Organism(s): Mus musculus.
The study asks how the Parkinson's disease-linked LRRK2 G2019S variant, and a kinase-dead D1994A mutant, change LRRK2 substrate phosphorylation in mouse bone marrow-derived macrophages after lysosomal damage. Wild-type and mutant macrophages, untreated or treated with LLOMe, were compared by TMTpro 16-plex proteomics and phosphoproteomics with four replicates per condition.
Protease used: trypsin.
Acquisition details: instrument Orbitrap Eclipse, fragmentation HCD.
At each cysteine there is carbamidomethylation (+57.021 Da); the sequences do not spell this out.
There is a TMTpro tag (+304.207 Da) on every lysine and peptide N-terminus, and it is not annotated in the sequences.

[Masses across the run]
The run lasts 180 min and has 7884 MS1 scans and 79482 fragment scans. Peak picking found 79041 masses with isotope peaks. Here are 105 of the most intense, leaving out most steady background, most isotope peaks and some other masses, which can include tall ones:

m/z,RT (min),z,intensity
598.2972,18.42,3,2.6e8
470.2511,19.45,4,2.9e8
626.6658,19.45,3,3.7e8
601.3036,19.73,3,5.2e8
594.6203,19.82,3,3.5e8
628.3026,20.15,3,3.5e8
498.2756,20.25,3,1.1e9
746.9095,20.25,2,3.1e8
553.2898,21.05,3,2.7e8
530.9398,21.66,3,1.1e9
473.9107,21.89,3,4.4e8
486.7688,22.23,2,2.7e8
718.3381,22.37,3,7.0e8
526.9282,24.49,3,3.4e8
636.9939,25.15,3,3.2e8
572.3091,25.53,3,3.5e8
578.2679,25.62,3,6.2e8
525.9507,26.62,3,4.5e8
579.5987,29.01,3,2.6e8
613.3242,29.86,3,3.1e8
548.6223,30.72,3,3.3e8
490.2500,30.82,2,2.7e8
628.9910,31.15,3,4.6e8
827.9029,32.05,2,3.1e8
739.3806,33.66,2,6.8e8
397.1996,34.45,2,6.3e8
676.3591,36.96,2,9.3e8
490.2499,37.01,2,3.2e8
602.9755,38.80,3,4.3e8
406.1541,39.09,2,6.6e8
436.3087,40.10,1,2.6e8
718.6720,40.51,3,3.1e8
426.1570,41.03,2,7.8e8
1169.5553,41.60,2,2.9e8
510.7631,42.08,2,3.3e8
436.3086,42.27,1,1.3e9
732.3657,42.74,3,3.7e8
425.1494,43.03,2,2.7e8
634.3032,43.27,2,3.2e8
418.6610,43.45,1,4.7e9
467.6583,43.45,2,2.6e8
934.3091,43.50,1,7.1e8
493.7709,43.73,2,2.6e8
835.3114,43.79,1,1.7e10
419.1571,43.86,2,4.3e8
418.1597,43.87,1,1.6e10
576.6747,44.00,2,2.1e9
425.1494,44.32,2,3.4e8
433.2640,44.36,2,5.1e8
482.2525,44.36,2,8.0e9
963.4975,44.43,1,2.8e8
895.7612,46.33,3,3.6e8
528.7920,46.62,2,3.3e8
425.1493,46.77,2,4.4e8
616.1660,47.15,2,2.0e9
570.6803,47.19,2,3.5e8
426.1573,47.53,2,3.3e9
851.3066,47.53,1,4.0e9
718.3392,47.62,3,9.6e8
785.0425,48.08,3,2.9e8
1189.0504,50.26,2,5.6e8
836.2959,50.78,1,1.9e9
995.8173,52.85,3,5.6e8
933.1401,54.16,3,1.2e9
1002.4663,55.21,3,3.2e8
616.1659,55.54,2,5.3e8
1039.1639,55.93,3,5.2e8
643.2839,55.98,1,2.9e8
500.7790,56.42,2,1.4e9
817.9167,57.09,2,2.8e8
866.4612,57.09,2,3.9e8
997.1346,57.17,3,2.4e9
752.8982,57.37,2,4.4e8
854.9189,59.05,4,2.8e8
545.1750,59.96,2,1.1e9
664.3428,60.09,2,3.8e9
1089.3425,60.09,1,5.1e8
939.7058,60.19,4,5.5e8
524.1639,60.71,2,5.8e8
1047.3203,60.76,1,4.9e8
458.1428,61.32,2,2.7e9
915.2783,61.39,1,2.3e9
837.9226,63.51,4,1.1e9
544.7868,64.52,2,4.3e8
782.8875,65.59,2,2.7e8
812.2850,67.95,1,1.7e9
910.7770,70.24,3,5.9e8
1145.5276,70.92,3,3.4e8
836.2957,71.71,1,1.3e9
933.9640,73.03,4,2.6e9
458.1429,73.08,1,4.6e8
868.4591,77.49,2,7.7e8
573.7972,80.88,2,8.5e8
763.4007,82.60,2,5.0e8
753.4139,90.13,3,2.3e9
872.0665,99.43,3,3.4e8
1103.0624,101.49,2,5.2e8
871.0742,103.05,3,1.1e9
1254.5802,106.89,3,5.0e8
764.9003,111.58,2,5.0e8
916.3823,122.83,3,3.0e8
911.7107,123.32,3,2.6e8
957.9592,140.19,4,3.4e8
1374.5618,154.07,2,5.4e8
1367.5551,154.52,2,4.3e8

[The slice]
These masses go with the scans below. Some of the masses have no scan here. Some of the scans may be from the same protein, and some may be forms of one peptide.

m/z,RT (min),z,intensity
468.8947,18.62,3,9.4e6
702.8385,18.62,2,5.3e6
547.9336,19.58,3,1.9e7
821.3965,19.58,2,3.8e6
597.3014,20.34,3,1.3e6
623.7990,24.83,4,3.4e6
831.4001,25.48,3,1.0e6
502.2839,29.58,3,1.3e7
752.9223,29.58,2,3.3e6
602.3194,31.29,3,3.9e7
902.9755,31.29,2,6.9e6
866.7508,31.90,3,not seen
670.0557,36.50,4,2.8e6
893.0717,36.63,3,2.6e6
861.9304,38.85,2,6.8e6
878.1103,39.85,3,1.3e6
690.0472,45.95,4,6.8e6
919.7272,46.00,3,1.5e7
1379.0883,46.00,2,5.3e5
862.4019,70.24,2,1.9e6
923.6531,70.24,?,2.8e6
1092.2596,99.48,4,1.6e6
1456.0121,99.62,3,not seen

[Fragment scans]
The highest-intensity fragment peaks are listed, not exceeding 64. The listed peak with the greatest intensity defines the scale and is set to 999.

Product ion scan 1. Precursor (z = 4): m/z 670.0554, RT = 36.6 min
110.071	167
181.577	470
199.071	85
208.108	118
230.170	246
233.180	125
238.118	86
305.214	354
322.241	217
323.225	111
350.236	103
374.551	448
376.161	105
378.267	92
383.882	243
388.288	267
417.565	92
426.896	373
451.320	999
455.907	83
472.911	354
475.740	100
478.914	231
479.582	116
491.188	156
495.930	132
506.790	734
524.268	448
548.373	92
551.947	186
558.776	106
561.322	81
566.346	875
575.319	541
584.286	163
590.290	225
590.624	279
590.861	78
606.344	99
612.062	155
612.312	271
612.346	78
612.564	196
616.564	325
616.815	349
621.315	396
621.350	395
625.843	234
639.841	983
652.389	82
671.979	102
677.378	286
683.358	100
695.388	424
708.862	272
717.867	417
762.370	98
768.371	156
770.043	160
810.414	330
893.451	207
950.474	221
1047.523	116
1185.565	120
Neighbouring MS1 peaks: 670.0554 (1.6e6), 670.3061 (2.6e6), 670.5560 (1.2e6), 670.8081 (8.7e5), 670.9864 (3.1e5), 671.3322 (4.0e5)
Best candidate: KCDHESS[Phospho]PGT[Phospho]DEDK
P(correct): 0.95
Lower-ranked matches: none found
Annotated peaks: 110.07 (Imm-H), 305.21 (tag ion), 383.88 (b4^3), 426.90 (b5^3), 451.32 (y1), 455.91 (b6^3), 475.74 (y6-98^2), 506.79 (b3^2), 524.27 (y7-98^2), 566.35 (y2), 575.32 (b4^2), 639.84 (b5^2), 677.38 (y3-18), 683.36 (b6^2), 695.39 (y3), 717.87 (b7-98^2), 810.41 (y4), 893.45 (y5-98), 950.47 (y6-98), 1047.52 (y7-98)

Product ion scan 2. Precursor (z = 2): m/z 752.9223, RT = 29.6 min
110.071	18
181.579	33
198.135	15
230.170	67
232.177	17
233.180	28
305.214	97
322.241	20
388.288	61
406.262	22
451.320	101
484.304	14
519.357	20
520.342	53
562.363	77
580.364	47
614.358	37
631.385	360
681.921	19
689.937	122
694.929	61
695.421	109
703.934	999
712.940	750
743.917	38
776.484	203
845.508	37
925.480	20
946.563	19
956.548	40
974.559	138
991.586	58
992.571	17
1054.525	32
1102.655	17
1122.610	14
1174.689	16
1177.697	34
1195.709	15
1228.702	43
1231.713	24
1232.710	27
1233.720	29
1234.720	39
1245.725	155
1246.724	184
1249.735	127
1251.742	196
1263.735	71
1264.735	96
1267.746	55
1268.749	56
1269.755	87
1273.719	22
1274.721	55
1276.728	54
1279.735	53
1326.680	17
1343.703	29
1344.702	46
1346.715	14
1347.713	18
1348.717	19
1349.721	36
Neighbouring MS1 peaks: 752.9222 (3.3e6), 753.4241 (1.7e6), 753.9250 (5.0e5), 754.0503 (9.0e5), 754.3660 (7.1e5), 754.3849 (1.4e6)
Best candidate: TRS[Phospho]PVEK
P(correct): 0.99
Lower-ranked matches: none found
Annotated peaks: 305.21 (tag ion), 406.26 (b1), 451.32 (y1), 562.36 (b2), 580.36 (y2), 631.39 (b3-98), 703.93 (prec-98^2), 743.92 (prec-18^2), 776.48 (y4), 845.51 (y5-98), 925.48 (b5), 956.55 (b6-98), 1054.53 (b6)

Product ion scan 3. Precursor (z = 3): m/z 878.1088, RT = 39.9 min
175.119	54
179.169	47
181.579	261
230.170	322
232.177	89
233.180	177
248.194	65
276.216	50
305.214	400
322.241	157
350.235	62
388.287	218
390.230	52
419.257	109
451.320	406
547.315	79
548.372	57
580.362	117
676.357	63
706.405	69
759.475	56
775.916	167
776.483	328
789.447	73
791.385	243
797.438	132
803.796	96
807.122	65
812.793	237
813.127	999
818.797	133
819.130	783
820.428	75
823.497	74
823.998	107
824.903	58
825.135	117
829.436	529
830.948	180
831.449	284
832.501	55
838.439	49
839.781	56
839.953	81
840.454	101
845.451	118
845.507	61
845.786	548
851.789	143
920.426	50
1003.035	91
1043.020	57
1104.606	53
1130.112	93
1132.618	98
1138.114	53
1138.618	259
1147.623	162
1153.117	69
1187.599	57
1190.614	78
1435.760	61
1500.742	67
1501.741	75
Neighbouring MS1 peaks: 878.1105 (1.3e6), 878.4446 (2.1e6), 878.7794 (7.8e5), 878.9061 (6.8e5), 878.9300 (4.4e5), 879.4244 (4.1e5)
Relative to scan 2, this peptide measures about 1127.47 Da heavier. The peaks in common include scan 2's y1, y2 and y4.
Best candidate: NQEDEKT[Phospho]RS[Phospho]PVEK
P(correct): 0.99
Lower-ranked matches: none found
Annotated peaks: 305.21 (tag ion), 419.26 (b1), 451.32 (y1), 547.32 (b2), 580.36 (y2), 676.36 (b3), 776.48 (y4), 791.39 (b4), 845.45 (prec-98^3), 845.51 (y5-98), 920.43 (b5), 1435.76 (b7-98)

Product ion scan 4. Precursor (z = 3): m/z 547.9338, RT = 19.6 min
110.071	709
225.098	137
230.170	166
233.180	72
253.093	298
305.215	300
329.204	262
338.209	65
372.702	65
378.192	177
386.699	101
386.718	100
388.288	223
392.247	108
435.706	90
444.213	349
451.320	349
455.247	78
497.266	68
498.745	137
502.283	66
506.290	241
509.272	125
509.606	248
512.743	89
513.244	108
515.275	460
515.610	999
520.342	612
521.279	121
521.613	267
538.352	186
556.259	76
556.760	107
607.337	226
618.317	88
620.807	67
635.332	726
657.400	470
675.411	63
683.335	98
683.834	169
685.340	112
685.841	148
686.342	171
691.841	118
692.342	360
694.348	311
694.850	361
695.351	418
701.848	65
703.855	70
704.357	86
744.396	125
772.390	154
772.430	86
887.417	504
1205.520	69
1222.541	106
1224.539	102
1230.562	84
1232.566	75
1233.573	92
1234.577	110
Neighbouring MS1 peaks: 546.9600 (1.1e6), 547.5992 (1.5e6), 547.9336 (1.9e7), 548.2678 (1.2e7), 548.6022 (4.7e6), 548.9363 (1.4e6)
Best candidate: SNEHDHS[Phospho]K
P(correct): 0.99
Lower-ranked matches: none found
Annotated peaks: 110.07 (Imm-H), 225.10 (HD-28 internal), 253.09 (HD internal), 305.22 (tag ion), 329.20 (y3-98^2), 378.19 (y3^2), 386.70 (b4^2), 386.72 (y4-98^2), 392.25 (b1), 435.71 (y4^2), 444.21 (b5^2), 451.32 (y1), 455.25 (y5-98^2), 506.29 (b2), 512.74 (b6^2), 513.24 (b6^2 13C), 515.28 (prec-98^3), 520.34 (y2-98), 607.34 (a3), 618.32 (y2), 635.33 (b3), 657.40 (y3-98), 744.40 (a4), 772.39 (b4), 772.43 (y4-98), 887.42 (b5)

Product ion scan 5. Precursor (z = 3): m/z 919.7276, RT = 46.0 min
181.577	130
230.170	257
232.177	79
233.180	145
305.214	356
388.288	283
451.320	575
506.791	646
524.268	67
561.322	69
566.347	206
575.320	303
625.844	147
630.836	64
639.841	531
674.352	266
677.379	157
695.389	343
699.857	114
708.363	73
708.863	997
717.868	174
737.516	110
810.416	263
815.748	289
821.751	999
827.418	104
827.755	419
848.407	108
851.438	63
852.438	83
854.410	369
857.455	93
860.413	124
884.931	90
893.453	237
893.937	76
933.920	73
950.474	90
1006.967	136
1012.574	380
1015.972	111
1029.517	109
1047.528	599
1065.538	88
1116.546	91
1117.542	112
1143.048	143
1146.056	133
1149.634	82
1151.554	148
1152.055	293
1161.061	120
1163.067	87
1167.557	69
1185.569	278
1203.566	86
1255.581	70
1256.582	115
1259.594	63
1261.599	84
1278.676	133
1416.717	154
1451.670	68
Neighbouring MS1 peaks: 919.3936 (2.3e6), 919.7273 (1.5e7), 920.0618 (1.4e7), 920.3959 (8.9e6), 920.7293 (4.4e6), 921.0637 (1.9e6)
Compared with scan 1, the neutral mass is about 79.97 Da heavier. Recurring here: scan 1's b3^2, b4^2, b5^2, y1, y2, y3 and y4.
Best candidate: KCDHES[Phospho]S[Phospho]PGT[Phospho]DEDK
P(correct): 0.99
Lower-ranked matches: none found
Annotated peaks: 305.21 (tag ion), 451.32 (y1), 506.79 (b3^2), 524.27 (y7-98^2), 566.35 (y2), 575.32 (b4^2), 630.84 (b5-18^2), 639.84 (b5^2), 674.35 (b6-98^2), 677.38 (y3-18), 695.39 (y3), 737.52 (b1), 810.42 (y4), 893.45 (y5-98), 950.47 (y6-98), 1012.57 (b3), 1047.53 (y7-98), 1149.63 (b4), 1278.68 (b5)

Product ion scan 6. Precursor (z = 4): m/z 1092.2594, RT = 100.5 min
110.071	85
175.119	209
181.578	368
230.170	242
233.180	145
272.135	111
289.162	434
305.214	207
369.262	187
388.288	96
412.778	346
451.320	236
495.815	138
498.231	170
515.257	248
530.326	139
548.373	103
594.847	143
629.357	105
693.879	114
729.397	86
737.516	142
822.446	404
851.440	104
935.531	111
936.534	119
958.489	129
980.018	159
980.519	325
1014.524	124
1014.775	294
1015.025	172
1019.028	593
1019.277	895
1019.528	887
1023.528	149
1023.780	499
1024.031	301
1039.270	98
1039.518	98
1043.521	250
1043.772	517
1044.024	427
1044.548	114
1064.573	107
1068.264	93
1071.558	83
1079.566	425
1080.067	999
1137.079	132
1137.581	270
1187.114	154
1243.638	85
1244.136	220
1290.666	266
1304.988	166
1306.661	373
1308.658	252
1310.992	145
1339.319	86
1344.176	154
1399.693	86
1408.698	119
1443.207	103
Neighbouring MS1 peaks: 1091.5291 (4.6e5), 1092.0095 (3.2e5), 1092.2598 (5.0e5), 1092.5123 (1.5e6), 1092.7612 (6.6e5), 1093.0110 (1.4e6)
Best candidate: KSPS[Phospho]S[Phospho]ES[Phospho]EAENVDAQPQSTVRPEEIPPIPENR
P(correct): 0.55
Lower-ranked matches: KS[Phospho]PSS[Phospho]ES[Phospho]EAENVDAQPQSTVRPEEIPPIPENR, probability 0.20
Annotated peaks, taking the likeliest candidate: 175.12 (y1), 272.14 (y2-17), 289.16 (y2), 305.21 (tag ion), 369.26 (b1^2), 412.78 (b2^2), 495.82 (b4-98^2), 498.23 (y4-17), 515.26 (y4), 737.52 (b1), 822.45 (y7), 935.53 (y8), 936.53 (y8 13C), 980.02 (y17^2), 980.52 (y17^2 13C), 1064.57 (y9), 1079.57 (y19^2), 1080.07 (y19^2 13C), 1137.08 (y20^2), 1137.58 (y20^2 13C), 1243.64 (y22^2), 1244.14 (y22^2 13C), 1290.67 (y11), 1399.69 (y25-17^2)

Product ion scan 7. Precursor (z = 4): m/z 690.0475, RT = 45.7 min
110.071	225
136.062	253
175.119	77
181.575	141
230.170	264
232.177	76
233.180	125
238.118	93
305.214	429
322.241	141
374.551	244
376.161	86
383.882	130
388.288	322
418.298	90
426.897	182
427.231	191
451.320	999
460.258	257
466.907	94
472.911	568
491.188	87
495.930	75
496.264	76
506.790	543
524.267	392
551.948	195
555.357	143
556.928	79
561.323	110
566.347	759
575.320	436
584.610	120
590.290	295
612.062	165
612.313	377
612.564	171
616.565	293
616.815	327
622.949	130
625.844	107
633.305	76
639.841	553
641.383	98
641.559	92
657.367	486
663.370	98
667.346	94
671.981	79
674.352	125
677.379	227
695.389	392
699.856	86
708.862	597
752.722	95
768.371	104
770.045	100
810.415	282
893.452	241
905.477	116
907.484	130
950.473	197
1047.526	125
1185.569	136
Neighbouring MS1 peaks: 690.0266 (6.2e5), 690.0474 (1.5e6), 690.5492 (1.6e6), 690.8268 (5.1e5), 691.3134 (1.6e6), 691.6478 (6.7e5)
The same neutral mass as scan 5, at another charge and at about the same time. Shared peaks include scan 5's b3^2, b4^2, b5^2, y1, y2, y3 and y4.
Best candidate: KCDHES[Phospho]S[Phospho]PGT[Phospho]DEDK
P(correct): 0.99
Lower-ranked matches: none found
Annotated peaks: 110.07 (Imm-H), 305.21 (tag ion), 383.88 (b4^3), 426.90 (b5^3), 427.23 (b5^3 13C), 451.32 (y1), 506.79 (b3^2), 524.27 (y7-98^2), 566.35 (y2), 575.32 (b4^2), 639.84 (b5^2), 674.35 (b6-98^2), 677.38 (y3-18), 695.39 (y3), 810.42 (y4), 893.45 (y5-98), 950.47 (y6-98), 1047.53 (y7-98)

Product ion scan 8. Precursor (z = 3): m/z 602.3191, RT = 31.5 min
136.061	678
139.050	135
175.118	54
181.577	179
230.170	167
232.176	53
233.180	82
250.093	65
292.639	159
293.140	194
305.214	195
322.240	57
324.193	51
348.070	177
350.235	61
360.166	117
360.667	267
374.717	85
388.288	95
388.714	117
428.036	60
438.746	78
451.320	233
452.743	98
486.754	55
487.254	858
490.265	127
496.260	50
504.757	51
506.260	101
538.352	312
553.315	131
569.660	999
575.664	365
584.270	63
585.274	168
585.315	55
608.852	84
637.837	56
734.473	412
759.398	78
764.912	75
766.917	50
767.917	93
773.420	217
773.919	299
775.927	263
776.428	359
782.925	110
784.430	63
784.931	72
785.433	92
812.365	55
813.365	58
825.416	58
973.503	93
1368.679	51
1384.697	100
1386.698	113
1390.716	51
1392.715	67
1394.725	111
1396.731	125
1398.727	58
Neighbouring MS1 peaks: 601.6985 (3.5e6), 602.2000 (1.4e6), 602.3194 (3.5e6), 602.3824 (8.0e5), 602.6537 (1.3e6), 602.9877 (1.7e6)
Best candidate: ADREQS[Phospho]PVSK
P(correct): 0.99
Lower-ranked matches: none found
Annotated peaks: 305.21 (tag ion), 324.19 (b3^2), 388.71 (b4^2), 451.32 (y1), 452.74 (b5^2), 487.25 (b6-98^2), 506.26 (y6-18^2), 538.35 (y2), 569.66 (prec-98^3), 585.32 (b8-98^2), 608.85 (y8-98^2), 734.47 (y4), 759.40 (b4-17), 776.43 (b4), 973.50 (b6-98)

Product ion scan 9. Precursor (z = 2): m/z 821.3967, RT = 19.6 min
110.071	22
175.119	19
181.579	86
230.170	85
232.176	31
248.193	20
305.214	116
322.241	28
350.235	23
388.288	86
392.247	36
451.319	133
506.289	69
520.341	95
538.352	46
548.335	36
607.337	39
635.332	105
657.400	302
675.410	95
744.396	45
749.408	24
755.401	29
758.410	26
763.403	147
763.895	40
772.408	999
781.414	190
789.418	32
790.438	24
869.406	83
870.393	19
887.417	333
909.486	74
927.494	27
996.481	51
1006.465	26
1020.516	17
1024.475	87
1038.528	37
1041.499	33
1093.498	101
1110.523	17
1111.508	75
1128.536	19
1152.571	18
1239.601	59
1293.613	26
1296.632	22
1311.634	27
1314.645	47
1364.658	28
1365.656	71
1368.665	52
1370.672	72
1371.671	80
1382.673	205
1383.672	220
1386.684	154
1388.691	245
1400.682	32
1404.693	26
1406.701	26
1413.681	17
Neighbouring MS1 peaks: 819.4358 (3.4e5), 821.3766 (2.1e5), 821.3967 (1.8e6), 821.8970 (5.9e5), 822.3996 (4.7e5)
The same neutral mass as scan 4, at another charge and at about the same time. The peaks in common include scan 4's b1, b2, b3, b5 and y1.
Best candidate: SNEHDHS[Phospho]K
P(correct): 0.99
Lower-ranked matches: none found
Annotated peaks: 110.07 (Imm-H), 305.21 (tag ion), 392.25 (b1), 451.32 (y1), 506.29 (b2), 520.34 (y2-98), 607.34 (a3), 635.33 (b3), 657.40 (y3-98), 772.41 (prec-98^2), 869.41 (b5-18), 887.42 (b5), 909.49 (y5-98), 996.48 (a6), 1006.47 (b6-18), 1024.48 (b6), 1038.53 (y6-98), 1093.50 (b7-98), 1152.57 (y7-98)

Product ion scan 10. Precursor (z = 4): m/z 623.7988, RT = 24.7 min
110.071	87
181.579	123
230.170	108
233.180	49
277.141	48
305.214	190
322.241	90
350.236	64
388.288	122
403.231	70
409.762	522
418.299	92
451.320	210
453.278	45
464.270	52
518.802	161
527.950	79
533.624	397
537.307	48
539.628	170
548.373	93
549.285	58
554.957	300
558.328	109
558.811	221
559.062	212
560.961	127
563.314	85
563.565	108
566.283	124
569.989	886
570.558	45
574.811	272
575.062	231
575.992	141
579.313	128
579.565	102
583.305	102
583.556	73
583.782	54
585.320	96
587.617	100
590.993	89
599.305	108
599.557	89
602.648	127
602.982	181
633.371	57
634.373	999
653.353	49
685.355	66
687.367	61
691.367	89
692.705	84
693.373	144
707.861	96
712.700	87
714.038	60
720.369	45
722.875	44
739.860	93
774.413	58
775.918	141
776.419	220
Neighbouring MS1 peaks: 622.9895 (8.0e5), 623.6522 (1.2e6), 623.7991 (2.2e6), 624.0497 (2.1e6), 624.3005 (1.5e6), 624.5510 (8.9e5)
Best candidate: ITDHRHM[Oxidation]S[Phospho]ES[Phospho]PNRK
P(correct): 0.90
Lower-ranked matches: none found
Annotated peaks: 110.07 (Imm-H), 305.21 (tag ion), 409.76 (y4^2), 418.30 (b1), 451.32 (y1), 464.27 (b5^2), 599.31 (prec-98^4), 599.56 (prec-98^4 13C), 634.37 (b3)

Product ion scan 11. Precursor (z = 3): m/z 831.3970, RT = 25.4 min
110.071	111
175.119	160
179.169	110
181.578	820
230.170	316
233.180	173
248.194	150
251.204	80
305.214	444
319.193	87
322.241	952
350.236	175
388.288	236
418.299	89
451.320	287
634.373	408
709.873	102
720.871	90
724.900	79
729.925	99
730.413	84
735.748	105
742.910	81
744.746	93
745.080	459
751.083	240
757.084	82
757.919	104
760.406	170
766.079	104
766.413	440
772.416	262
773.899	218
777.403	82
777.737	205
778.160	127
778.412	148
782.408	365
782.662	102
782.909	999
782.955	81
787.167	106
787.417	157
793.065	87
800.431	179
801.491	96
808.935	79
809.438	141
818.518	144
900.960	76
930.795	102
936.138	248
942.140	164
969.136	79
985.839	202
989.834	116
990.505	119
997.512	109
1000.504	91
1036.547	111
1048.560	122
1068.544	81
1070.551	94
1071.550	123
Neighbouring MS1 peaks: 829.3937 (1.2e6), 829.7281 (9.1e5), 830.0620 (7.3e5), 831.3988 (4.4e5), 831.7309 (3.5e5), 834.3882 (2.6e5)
Same neutral mass as scan 10, in a different charge state. Recurring here: scan 10's b1, b3 and y1.
Best candidate: ITDHRHM[Oxidation]S[Phospho]ES[Phospho]PNRK
P(correct): 0.90
Lower-ranked matches: none found
Annotated peaks: 110.07 (Imm-H), 305.21 (tag ion), 418.30 (b1), 451.32 (y1), 634.37 (b3), 801.49 (y4-17), 818.52 (y4)

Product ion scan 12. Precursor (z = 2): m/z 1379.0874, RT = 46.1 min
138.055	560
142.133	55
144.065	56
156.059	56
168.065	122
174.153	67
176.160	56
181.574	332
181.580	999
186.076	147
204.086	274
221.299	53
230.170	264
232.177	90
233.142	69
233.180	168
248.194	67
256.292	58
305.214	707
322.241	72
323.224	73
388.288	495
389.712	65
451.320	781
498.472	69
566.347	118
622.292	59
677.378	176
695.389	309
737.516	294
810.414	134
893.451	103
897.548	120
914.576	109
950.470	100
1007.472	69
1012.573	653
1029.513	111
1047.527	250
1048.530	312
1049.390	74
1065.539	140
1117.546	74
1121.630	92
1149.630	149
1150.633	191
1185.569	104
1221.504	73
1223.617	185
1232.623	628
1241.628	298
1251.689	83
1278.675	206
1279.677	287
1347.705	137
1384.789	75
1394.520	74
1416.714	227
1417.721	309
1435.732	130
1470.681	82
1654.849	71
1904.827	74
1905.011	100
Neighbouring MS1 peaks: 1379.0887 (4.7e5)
Same neutral mass as scan 7, at another charge and at about the same time. The peaks in common include scan 7's y1, y2, y3 and y4.
Best candidate: KCDHES[Phospho]S[Phospho]PGT[Phospho]DEDK
P(correct): 0.99
Lower-ranked matches: none found
Annotated peaks: 305.21 (tag ion), 451.32 (y1), 566.35 (y2), 677.38 (y3-18), 695.39 (y3), 737.52 (b1), 810.41 (y4), 893.45 (y5-98), 897.55 (b2), 950.47 (y6-98), 1012.57 (b3), 1047.53 (y7-98), 1048.53 (y7-98 13C), 1121.63 (a4), 1149.63 (b4), 1150.63 (b4 13C), 1278.68 (b5), 1279.68 (b5 13C), 1347.71 (b6-98)

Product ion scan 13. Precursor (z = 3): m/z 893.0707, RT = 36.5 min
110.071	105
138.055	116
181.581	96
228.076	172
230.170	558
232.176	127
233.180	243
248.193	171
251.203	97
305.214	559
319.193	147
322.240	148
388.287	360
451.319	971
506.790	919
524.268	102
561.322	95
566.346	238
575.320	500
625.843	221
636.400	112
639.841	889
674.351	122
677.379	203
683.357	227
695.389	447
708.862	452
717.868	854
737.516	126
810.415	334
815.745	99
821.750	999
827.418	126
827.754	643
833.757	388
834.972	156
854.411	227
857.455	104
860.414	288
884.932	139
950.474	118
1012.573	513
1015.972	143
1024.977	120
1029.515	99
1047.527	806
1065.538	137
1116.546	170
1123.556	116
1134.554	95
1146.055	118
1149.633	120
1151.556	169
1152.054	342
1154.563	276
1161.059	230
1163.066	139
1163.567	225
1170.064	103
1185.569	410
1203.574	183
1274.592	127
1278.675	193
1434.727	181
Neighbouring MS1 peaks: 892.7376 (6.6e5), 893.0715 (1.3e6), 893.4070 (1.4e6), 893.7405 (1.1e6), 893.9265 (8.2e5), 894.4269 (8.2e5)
Same neutral mass as scan 1, at another charge and at about the same time. Shared peaks include that scan's b3^2, b4^2, b5^2, b6^2, y1, y2, y3 and y4.
Best candidate: KCDHESS[Phospho]PGT[Phospho]DEDK
P(correct): 0.80
Lower-ranked matches: KCDHES[Phospho]SPGT[Phospho]DEDK, probability 0.20
Annotated peaks, taking the likeliest candidate: 110.07 (Imm-H), 305.21 (tag ion), 451.32 (y1), 506.79 (b3^2), 524.27 (y7-98^2), 566.35 (y2), 575.32 (b4^2), 639.84 (b5^2), 674.35 (b6-18^2), 677.38 (y3-18), 683.36 (b6^2), 695.39 (y3), 717.87 (b7-98^2), 737.52 (b1), 810.42 (y4), 860.41 (prec-98^3), 950.47 (y6-98), 1012.57 (b3), 1047.53 (y7-98), 1149.63 (b4), 1278.68 (b5), 1434.73 (b7-98)

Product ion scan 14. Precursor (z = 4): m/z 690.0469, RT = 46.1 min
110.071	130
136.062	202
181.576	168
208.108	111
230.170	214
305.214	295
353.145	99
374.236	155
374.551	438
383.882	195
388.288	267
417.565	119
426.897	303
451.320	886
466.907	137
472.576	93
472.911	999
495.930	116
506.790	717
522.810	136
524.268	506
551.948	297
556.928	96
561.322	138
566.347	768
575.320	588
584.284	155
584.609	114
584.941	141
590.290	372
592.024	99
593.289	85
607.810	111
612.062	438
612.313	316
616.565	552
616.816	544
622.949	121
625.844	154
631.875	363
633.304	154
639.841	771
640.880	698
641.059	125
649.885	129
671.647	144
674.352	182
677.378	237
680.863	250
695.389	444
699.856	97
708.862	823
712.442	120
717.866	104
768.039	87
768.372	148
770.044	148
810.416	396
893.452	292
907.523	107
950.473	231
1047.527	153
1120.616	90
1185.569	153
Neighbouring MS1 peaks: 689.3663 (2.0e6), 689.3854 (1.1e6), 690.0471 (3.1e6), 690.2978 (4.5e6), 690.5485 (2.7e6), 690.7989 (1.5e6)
Same neutral mass as scan 12, at another charge and at about the same time. Shared peaks include scan 12's y1, y2, y3 and y4.
Best candidate: KCDHES[Phospho]S[Phospho]PGT[Phospho]DEDK
P(correct): 0.99
Lower-ranked matches: none found
Annotated peaks: 110.07 (Imm-H), 305.21 (tag ion), 383.88 (b4^3), 426.90 (b5^3), 451.32 (y1), 506.79 (b3^2), 524.27 (y7-98^2), 566.35 (y2), 575.32 (b4^2), 639.84 (b5^2), 674.35 (b6-98^2), 677.38 (y3-18), 695.39 (y3), 810.42 (y4), 893.45 (y5-98), 950.47 (y6-98), 1047.53 (y7-98)

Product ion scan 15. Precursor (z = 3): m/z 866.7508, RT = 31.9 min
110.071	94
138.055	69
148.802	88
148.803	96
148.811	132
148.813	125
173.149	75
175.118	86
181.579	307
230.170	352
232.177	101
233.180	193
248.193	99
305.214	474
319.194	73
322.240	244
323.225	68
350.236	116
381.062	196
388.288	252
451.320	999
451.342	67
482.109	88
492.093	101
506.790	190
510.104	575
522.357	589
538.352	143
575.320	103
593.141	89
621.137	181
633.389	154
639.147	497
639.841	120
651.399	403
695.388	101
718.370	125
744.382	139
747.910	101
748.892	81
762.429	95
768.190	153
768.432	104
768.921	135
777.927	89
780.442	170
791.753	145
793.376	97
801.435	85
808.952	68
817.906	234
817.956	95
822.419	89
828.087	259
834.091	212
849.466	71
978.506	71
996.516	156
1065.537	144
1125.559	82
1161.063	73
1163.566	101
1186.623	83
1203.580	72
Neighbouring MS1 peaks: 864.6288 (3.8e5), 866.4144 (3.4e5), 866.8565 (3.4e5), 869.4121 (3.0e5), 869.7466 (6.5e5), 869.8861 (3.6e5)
Best candidate: KCDHESS[Phospho]PGTDEDK selected as M+1
P(correct): 0.55
Lower-ranked matches: KCDHES[Phospho]SPGTDEDK selected as M+1, probability 0.10
Annotated peaks, taking the likeliest candidate: 110.07 (Imm-H), 305.21 (tag ion), 451.32 (y1), 506.79 (b3^2), 575.32 (b4^2), 639.84 (b5^2), 695.39 (y3), 1065.54 (y7)

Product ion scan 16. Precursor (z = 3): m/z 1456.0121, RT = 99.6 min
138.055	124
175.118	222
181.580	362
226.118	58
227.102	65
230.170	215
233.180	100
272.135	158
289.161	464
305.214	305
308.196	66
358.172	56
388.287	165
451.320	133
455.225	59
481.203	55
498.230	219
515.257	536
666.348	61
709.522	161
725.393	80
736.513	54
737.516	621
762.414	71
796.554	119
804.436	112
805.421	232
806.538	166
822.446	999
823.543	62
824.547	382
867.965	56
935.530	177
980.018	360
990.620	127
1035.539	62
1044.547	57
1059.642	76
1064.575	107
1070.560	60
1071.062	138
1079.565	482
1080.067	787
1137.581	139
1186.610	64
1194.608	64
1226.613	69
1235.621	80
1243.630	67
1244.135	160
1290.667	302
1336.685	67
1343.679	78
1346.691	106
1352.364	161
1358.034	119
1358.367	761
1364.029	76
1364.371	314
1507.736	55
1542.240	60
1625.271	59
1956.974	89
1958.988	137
Best candidate: KSPS[Phospho]S[Phospho]ES[Phospho]EAENVDAQPQSTVRPEEIPPIPENR
P(correct): 0.65
Lower-ranked matches: KS[Phospho]PSS[Phospho]ES[Phospho]EAENVDAQPQSTVRPEEIPPIPENR, probability 0.15; KS[Phospho]PS[Phospho]S[Phospho]ESEAENVDAQPQSTVRPEEIPPIPENR, probability 0.05; KS[Phospho]PS[Phospho]SES[Phospho]EAENVDAQPQSTVRPEEIPPIPENR, probability 0.05
Annotated peaks, taking the likeliest candidate: 175.12 (y1), 226.12 (QP internal), 227.10 (PE internal), 272.14 (y2-17), 289.16 (y2), 305.21 (tag ion), 308.20 (IPP internal), 498.23 (y4-17), 515.26 (y4), 709.52 (a1), 725.39 (y6), 737.52 (b1), 796.55 (a2), 804.44 (y7-18), 805.42 (y7-17), 806.54 (b2-18), 822.45 (y7), 824.55 (b2), 935.53 (y8), 980.02 (y17^2), 990.62 (b4-98), 1035.54 (y18-17^2), 1064.58 (y9), 1070.56 (y19-18^2), 1071.06 (y19-18^2 13C), 1079.57 (y19^2), 1080.07 (y19^2 13C), 1186.61 (y21^2), 1243.63 (y22^2), 1244.14 (y22^2 13C), 1290.67 (y11), 1343.68 (y24^2)

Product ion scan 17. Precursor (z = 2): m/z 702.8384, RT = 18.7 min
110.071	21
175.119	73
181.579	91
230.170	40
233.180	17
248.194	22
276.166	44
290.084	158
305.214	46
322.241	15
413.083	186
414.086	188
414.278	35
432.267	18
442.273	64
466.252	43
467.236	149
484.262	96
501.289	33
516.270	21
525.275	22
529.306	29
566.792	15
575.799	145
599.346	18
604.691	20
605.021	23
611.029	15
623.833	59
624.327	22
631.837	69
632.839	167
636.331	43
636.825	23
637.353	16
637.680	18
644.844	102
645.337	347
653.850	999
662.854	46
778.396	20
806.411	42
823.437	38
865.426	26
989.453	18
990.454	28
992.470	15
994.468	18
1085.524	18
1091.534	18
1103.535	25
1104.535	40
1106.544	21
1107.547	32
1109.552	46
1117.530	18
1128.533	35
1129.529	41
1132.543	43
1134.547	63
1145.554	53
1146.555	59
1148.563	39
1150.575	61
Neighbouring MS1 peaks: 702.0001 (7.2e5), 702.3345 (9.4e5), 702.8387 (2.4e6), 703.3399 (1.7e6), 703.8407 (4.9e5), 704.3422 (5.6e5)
Best candidate: HSYNS[Phospho]RTR
P(correct): 0.98
Lower-ranked matches: none found
Annotated peaks: 110.07 (Imm-H), 175.12 (y1), 276.17 (y2), 305.21 (tag ion), 414.28 (a1), 432.27 (y3), 442.27 (b1), 501.29 (y4-98), 516.27 (b6-98^2), 529.31 (b2), 566.79 (b7-98^2), 653.85 (prec-98^2), 778.40 (y6-98), 806.41 (b4), 865.43 (y7-98)

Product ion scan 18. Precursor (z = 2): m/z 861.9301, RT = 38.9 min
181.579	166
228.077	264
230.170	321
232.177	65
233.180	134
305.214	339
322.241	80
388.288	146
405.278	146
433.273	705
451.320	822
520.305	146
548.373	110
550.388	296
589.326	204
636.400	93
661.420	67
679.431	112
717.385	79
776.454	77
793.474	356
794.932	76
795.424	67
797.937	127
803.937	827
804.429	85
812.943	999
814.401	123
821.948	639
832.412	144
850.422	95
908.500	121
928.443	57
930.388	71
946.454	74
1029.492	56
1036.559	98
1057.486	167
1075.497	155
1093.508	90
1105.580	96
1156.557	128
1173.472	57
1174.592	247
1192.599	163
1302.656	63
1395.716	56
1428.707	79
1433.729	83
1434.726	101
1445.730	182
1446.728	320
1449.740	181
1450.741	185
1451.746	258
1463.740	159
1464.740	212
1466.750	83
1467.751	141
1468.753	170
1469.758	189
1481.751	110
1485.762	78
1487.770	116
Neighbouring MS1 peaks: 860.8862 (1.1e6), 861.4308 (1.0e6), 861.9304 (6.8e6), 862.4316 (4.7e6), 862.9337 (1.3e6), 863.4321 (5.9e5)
Best candidate: QSS[Phospho]QDNEVK
P(correct): 0.99
Lower-ranked matches: none found
Annotated peaks: 305.21 (tag ion), 405.28 (a1), 433.27 (b1), 451.32 (y1), 520.31 (b2), 550.39 (y2), 589.33 (b3-98), 661.42 (y3-18), 679.43 (y3), 717.39 (b4-98), 776.45 (y4-17), 793.47 (y4), 812.94 (prec-98^2), 832.41 (b5-98), 908.50 (y5), 930.39 (b5), 946.45 (b6-98), 1036.56 (y6), 1075.50 (b7-98), 1105.58 (y7-98), 1173.47 (b7)

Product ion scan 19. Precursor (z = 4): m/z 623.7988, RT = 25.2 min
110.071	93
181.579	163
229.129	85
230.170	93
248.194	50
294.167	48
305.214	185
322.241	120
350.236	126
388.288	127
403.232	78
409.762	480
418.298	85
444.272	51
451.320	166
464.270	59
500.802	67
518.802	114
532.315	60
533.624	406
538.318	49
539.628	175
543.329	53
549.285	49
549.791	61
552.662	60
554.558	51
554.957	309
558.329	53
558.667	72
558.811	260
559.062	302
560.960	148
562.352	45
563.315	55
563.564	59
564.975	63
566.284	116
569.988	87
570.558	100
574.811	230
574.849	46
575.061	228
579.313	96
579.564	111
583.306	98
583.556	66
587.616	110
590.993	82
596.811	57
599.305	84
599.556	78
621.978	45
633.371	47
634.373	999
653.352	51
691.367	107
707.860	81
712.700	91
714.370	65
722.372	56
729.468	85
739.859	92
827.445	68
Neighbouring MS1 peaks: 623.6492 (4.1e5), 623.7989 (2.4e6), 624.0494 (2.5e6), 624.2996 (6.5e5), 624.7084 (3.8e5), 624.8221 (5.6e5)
The same precursor as scan 10 and at about the same time. Recurring here: scan 10's b1, b3, b5^2, y1 and y4^2.
Best candidate: ITDHRHM[Oxidation]S[Phospho]ES[Phospho]PNRK
P(correct): 0.90
Lower-ranked matches: none found
Annotated peaks: 110.07 (Imm-H), 305.21 (tag ion), 409.76 (y4^2), 418.30 (b1), 444.27 (y5-98^2), 451.32 (y1), 464.27 (b5^2), 599.31 (prec-98^4), 599.56 (prec-98^4 13C), 634.37 (b3)

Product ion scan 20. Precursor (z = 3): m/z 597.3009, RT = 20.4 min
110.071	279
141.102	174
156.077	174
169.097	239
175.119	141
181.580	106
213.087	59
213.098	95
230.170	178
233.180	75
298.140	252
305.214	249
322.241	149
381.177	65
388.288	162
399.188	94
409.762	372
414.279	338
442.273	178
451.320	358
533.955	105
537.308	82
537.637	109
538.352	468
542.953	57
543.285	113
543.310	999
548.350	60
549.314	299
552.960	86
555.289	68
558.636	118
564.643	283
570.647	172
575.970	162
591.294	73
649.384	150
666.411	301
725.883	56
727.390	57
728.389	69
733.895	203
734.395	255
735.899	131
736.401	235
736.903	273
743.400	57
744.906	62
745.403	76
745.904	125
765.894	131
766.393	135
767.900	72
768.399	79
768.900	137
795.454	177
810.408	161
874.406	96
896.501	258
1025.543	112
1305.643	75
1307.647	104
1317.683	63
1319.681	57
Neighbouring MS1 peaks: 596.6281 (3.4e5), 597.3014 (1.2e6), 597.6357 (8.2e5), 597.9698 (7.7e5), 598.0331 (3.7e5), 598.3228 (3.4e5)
Best candidate: HM[Oxidation]SES[Phospho]PNRK
P(correct): 0.60
Lower-ranked matches: HM[Oxidation]S[Phospho]ESPNRK, probability 0.25
Annotated peaks, taking the likeliest candidate: 110.07 (Imm-H), 305.21 (tag ion), 409.76 (y4^2), 414.28 (a1), 442.27 (b1), 451.32 (y1), 564.64 (prec-98^3), 575.97 (prec-64^3), 591.29 (prec-18^3), 874.41 (b5-98)

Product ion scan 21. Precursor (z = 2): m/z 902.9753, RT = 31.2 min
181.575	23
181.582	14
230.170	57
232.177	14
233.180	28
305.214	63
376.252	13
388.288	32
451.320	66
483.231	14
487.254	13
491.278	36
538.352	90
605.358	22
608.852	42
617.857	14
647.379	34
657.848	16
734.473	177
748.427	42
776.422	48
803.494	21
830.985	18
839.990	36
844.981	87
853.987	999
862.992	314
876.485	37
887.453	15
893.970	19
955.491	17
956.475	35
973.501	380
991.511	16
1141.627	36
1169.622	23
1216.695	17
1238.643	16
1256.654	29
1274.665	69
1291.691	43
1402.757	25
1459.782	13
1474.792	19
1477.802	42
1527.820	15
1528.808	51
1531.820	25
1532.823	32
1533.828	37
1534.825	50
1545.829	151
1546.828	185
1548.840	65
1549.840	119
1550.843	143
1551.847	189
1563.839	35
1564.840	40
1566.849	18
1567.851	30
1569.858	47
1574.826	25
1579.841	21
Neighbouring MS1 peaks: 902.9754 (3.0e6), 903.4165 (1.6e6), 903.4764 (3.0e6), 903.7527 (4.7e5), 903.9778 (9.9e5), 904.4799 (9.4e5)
The same neutral mass as scan 8, in a different charge state and at about the same time. Recurring here: that scan's b4, y1, y2 and y4.
Best candidate: ADREQS[Phospho]PVSK
P(correct): 0.99
Lower-ranked matches: none found
Annotated peaks: 305.21 (tag ion), 376.25 (b1), 451.32 (y1), 487.25 (b6-98^2), 491.28 (b2), 538.35 (y2), 608.85 (y8-98^2), 647.38 (b3), 734.47 (y4), 748.43 (a4), 776.42 (b4), 803.49 (y5-98), 853.99 (prec-98^2), 887.45 (b5-17), 893.97 (prec-18^2), 973.50 (b6-98), 1169.62 (b8-98), 1216.70 (y8-98), 1256.65 (b9-98)

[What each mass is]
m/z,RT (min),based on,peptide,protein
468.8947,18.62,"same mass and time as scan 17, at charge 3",HSYNS[Phospho]RTR,Ppig
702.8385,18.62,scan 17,HSYNS[Phospho]RTR,Ppig
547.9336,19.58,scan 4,SNEHDHS[Phospho]K,Ppig
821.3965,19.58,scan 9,SNEHDHS[Phospho]K,Ppig
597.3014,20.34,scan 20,HM[Oxidation]SES[Phospho]PNRK (site uncertain),Ppig
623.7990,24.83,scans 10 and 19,ITDHRHM[Oxidation]S[Phospho]ES[Phospho]PNRK,Ppig
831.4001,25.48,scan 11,ITDHRHM[Oxidation]S[Phospho]ES[Phospho]PNRK,Ppig
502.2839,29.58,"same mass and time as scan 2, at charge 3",TRS[Phospho]PVEK,Ppig
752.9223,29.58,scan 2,TRS[Phospho]PVEK,Ppig
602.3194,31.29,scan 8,ADREQS[Phospho]PVSK,Ppig
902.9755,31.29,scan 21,ADREQS[Phospho]PVSK,Ppig
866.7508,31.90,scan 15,KCDHESS[Phospho]PGTDEDK selected as M+1 (uncertain),"Ppig, if the peptide is right"
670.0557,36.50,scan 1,KCDHESS[Phospho]PGT[Phospho]DEDK,Ppig
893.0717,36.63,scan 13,KCDHESS[Phospho]PGT[Phospho]DEDK (site uncertain),Ppig
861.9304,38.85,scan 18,QSS[Phospho]QDNEVK,Ppig
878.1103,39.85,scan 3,NQEDEKT[Phospho]RS[Phospho]PVEK,Ppig
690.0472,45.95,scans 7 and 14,KCDHES[Phospho]S[Phospho]PGT[Phospho]DEDK,Ppig
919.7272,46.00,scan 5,KCDHES[Phospho]S[Phospho]PGT[Phospho]DEDK,Ppig
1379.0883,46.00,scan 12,KCDHES[Phospho]S[Phospho]PGT[Phospho]DEDK,Ppig
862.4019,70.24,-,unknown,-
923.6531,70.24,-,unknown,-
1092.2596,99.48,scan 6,KSPS[Phospho]S[Phospho]ES[Phospho]EAENVDAQPQSTVRPEEIPPIPENR (uncertain),"Ppig, if the peptide is right"
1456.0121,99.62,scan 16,KSPS[Phospho]S[Phospho]ES[Phospho]EAENVDAQPQSTVRPEEIPPIPENR (site uncertain),Ppig

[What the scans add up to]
- Scans 1, 2, 3, 4, 5, 7, 8, 9, 10, 11, 12, 13, 14, 16, 17, 18, 19, 20 and 21: 10 peptides of Peptidyl-prolyl cis-trans isomerase G (Ppig, A2AR02). These scans cover residues 251-282, 404-417, 526-533, 555-562, 680-689, 692-700, 706-718 and 737-750 of its 752 residues. Scans 6 and 15 may belong here too.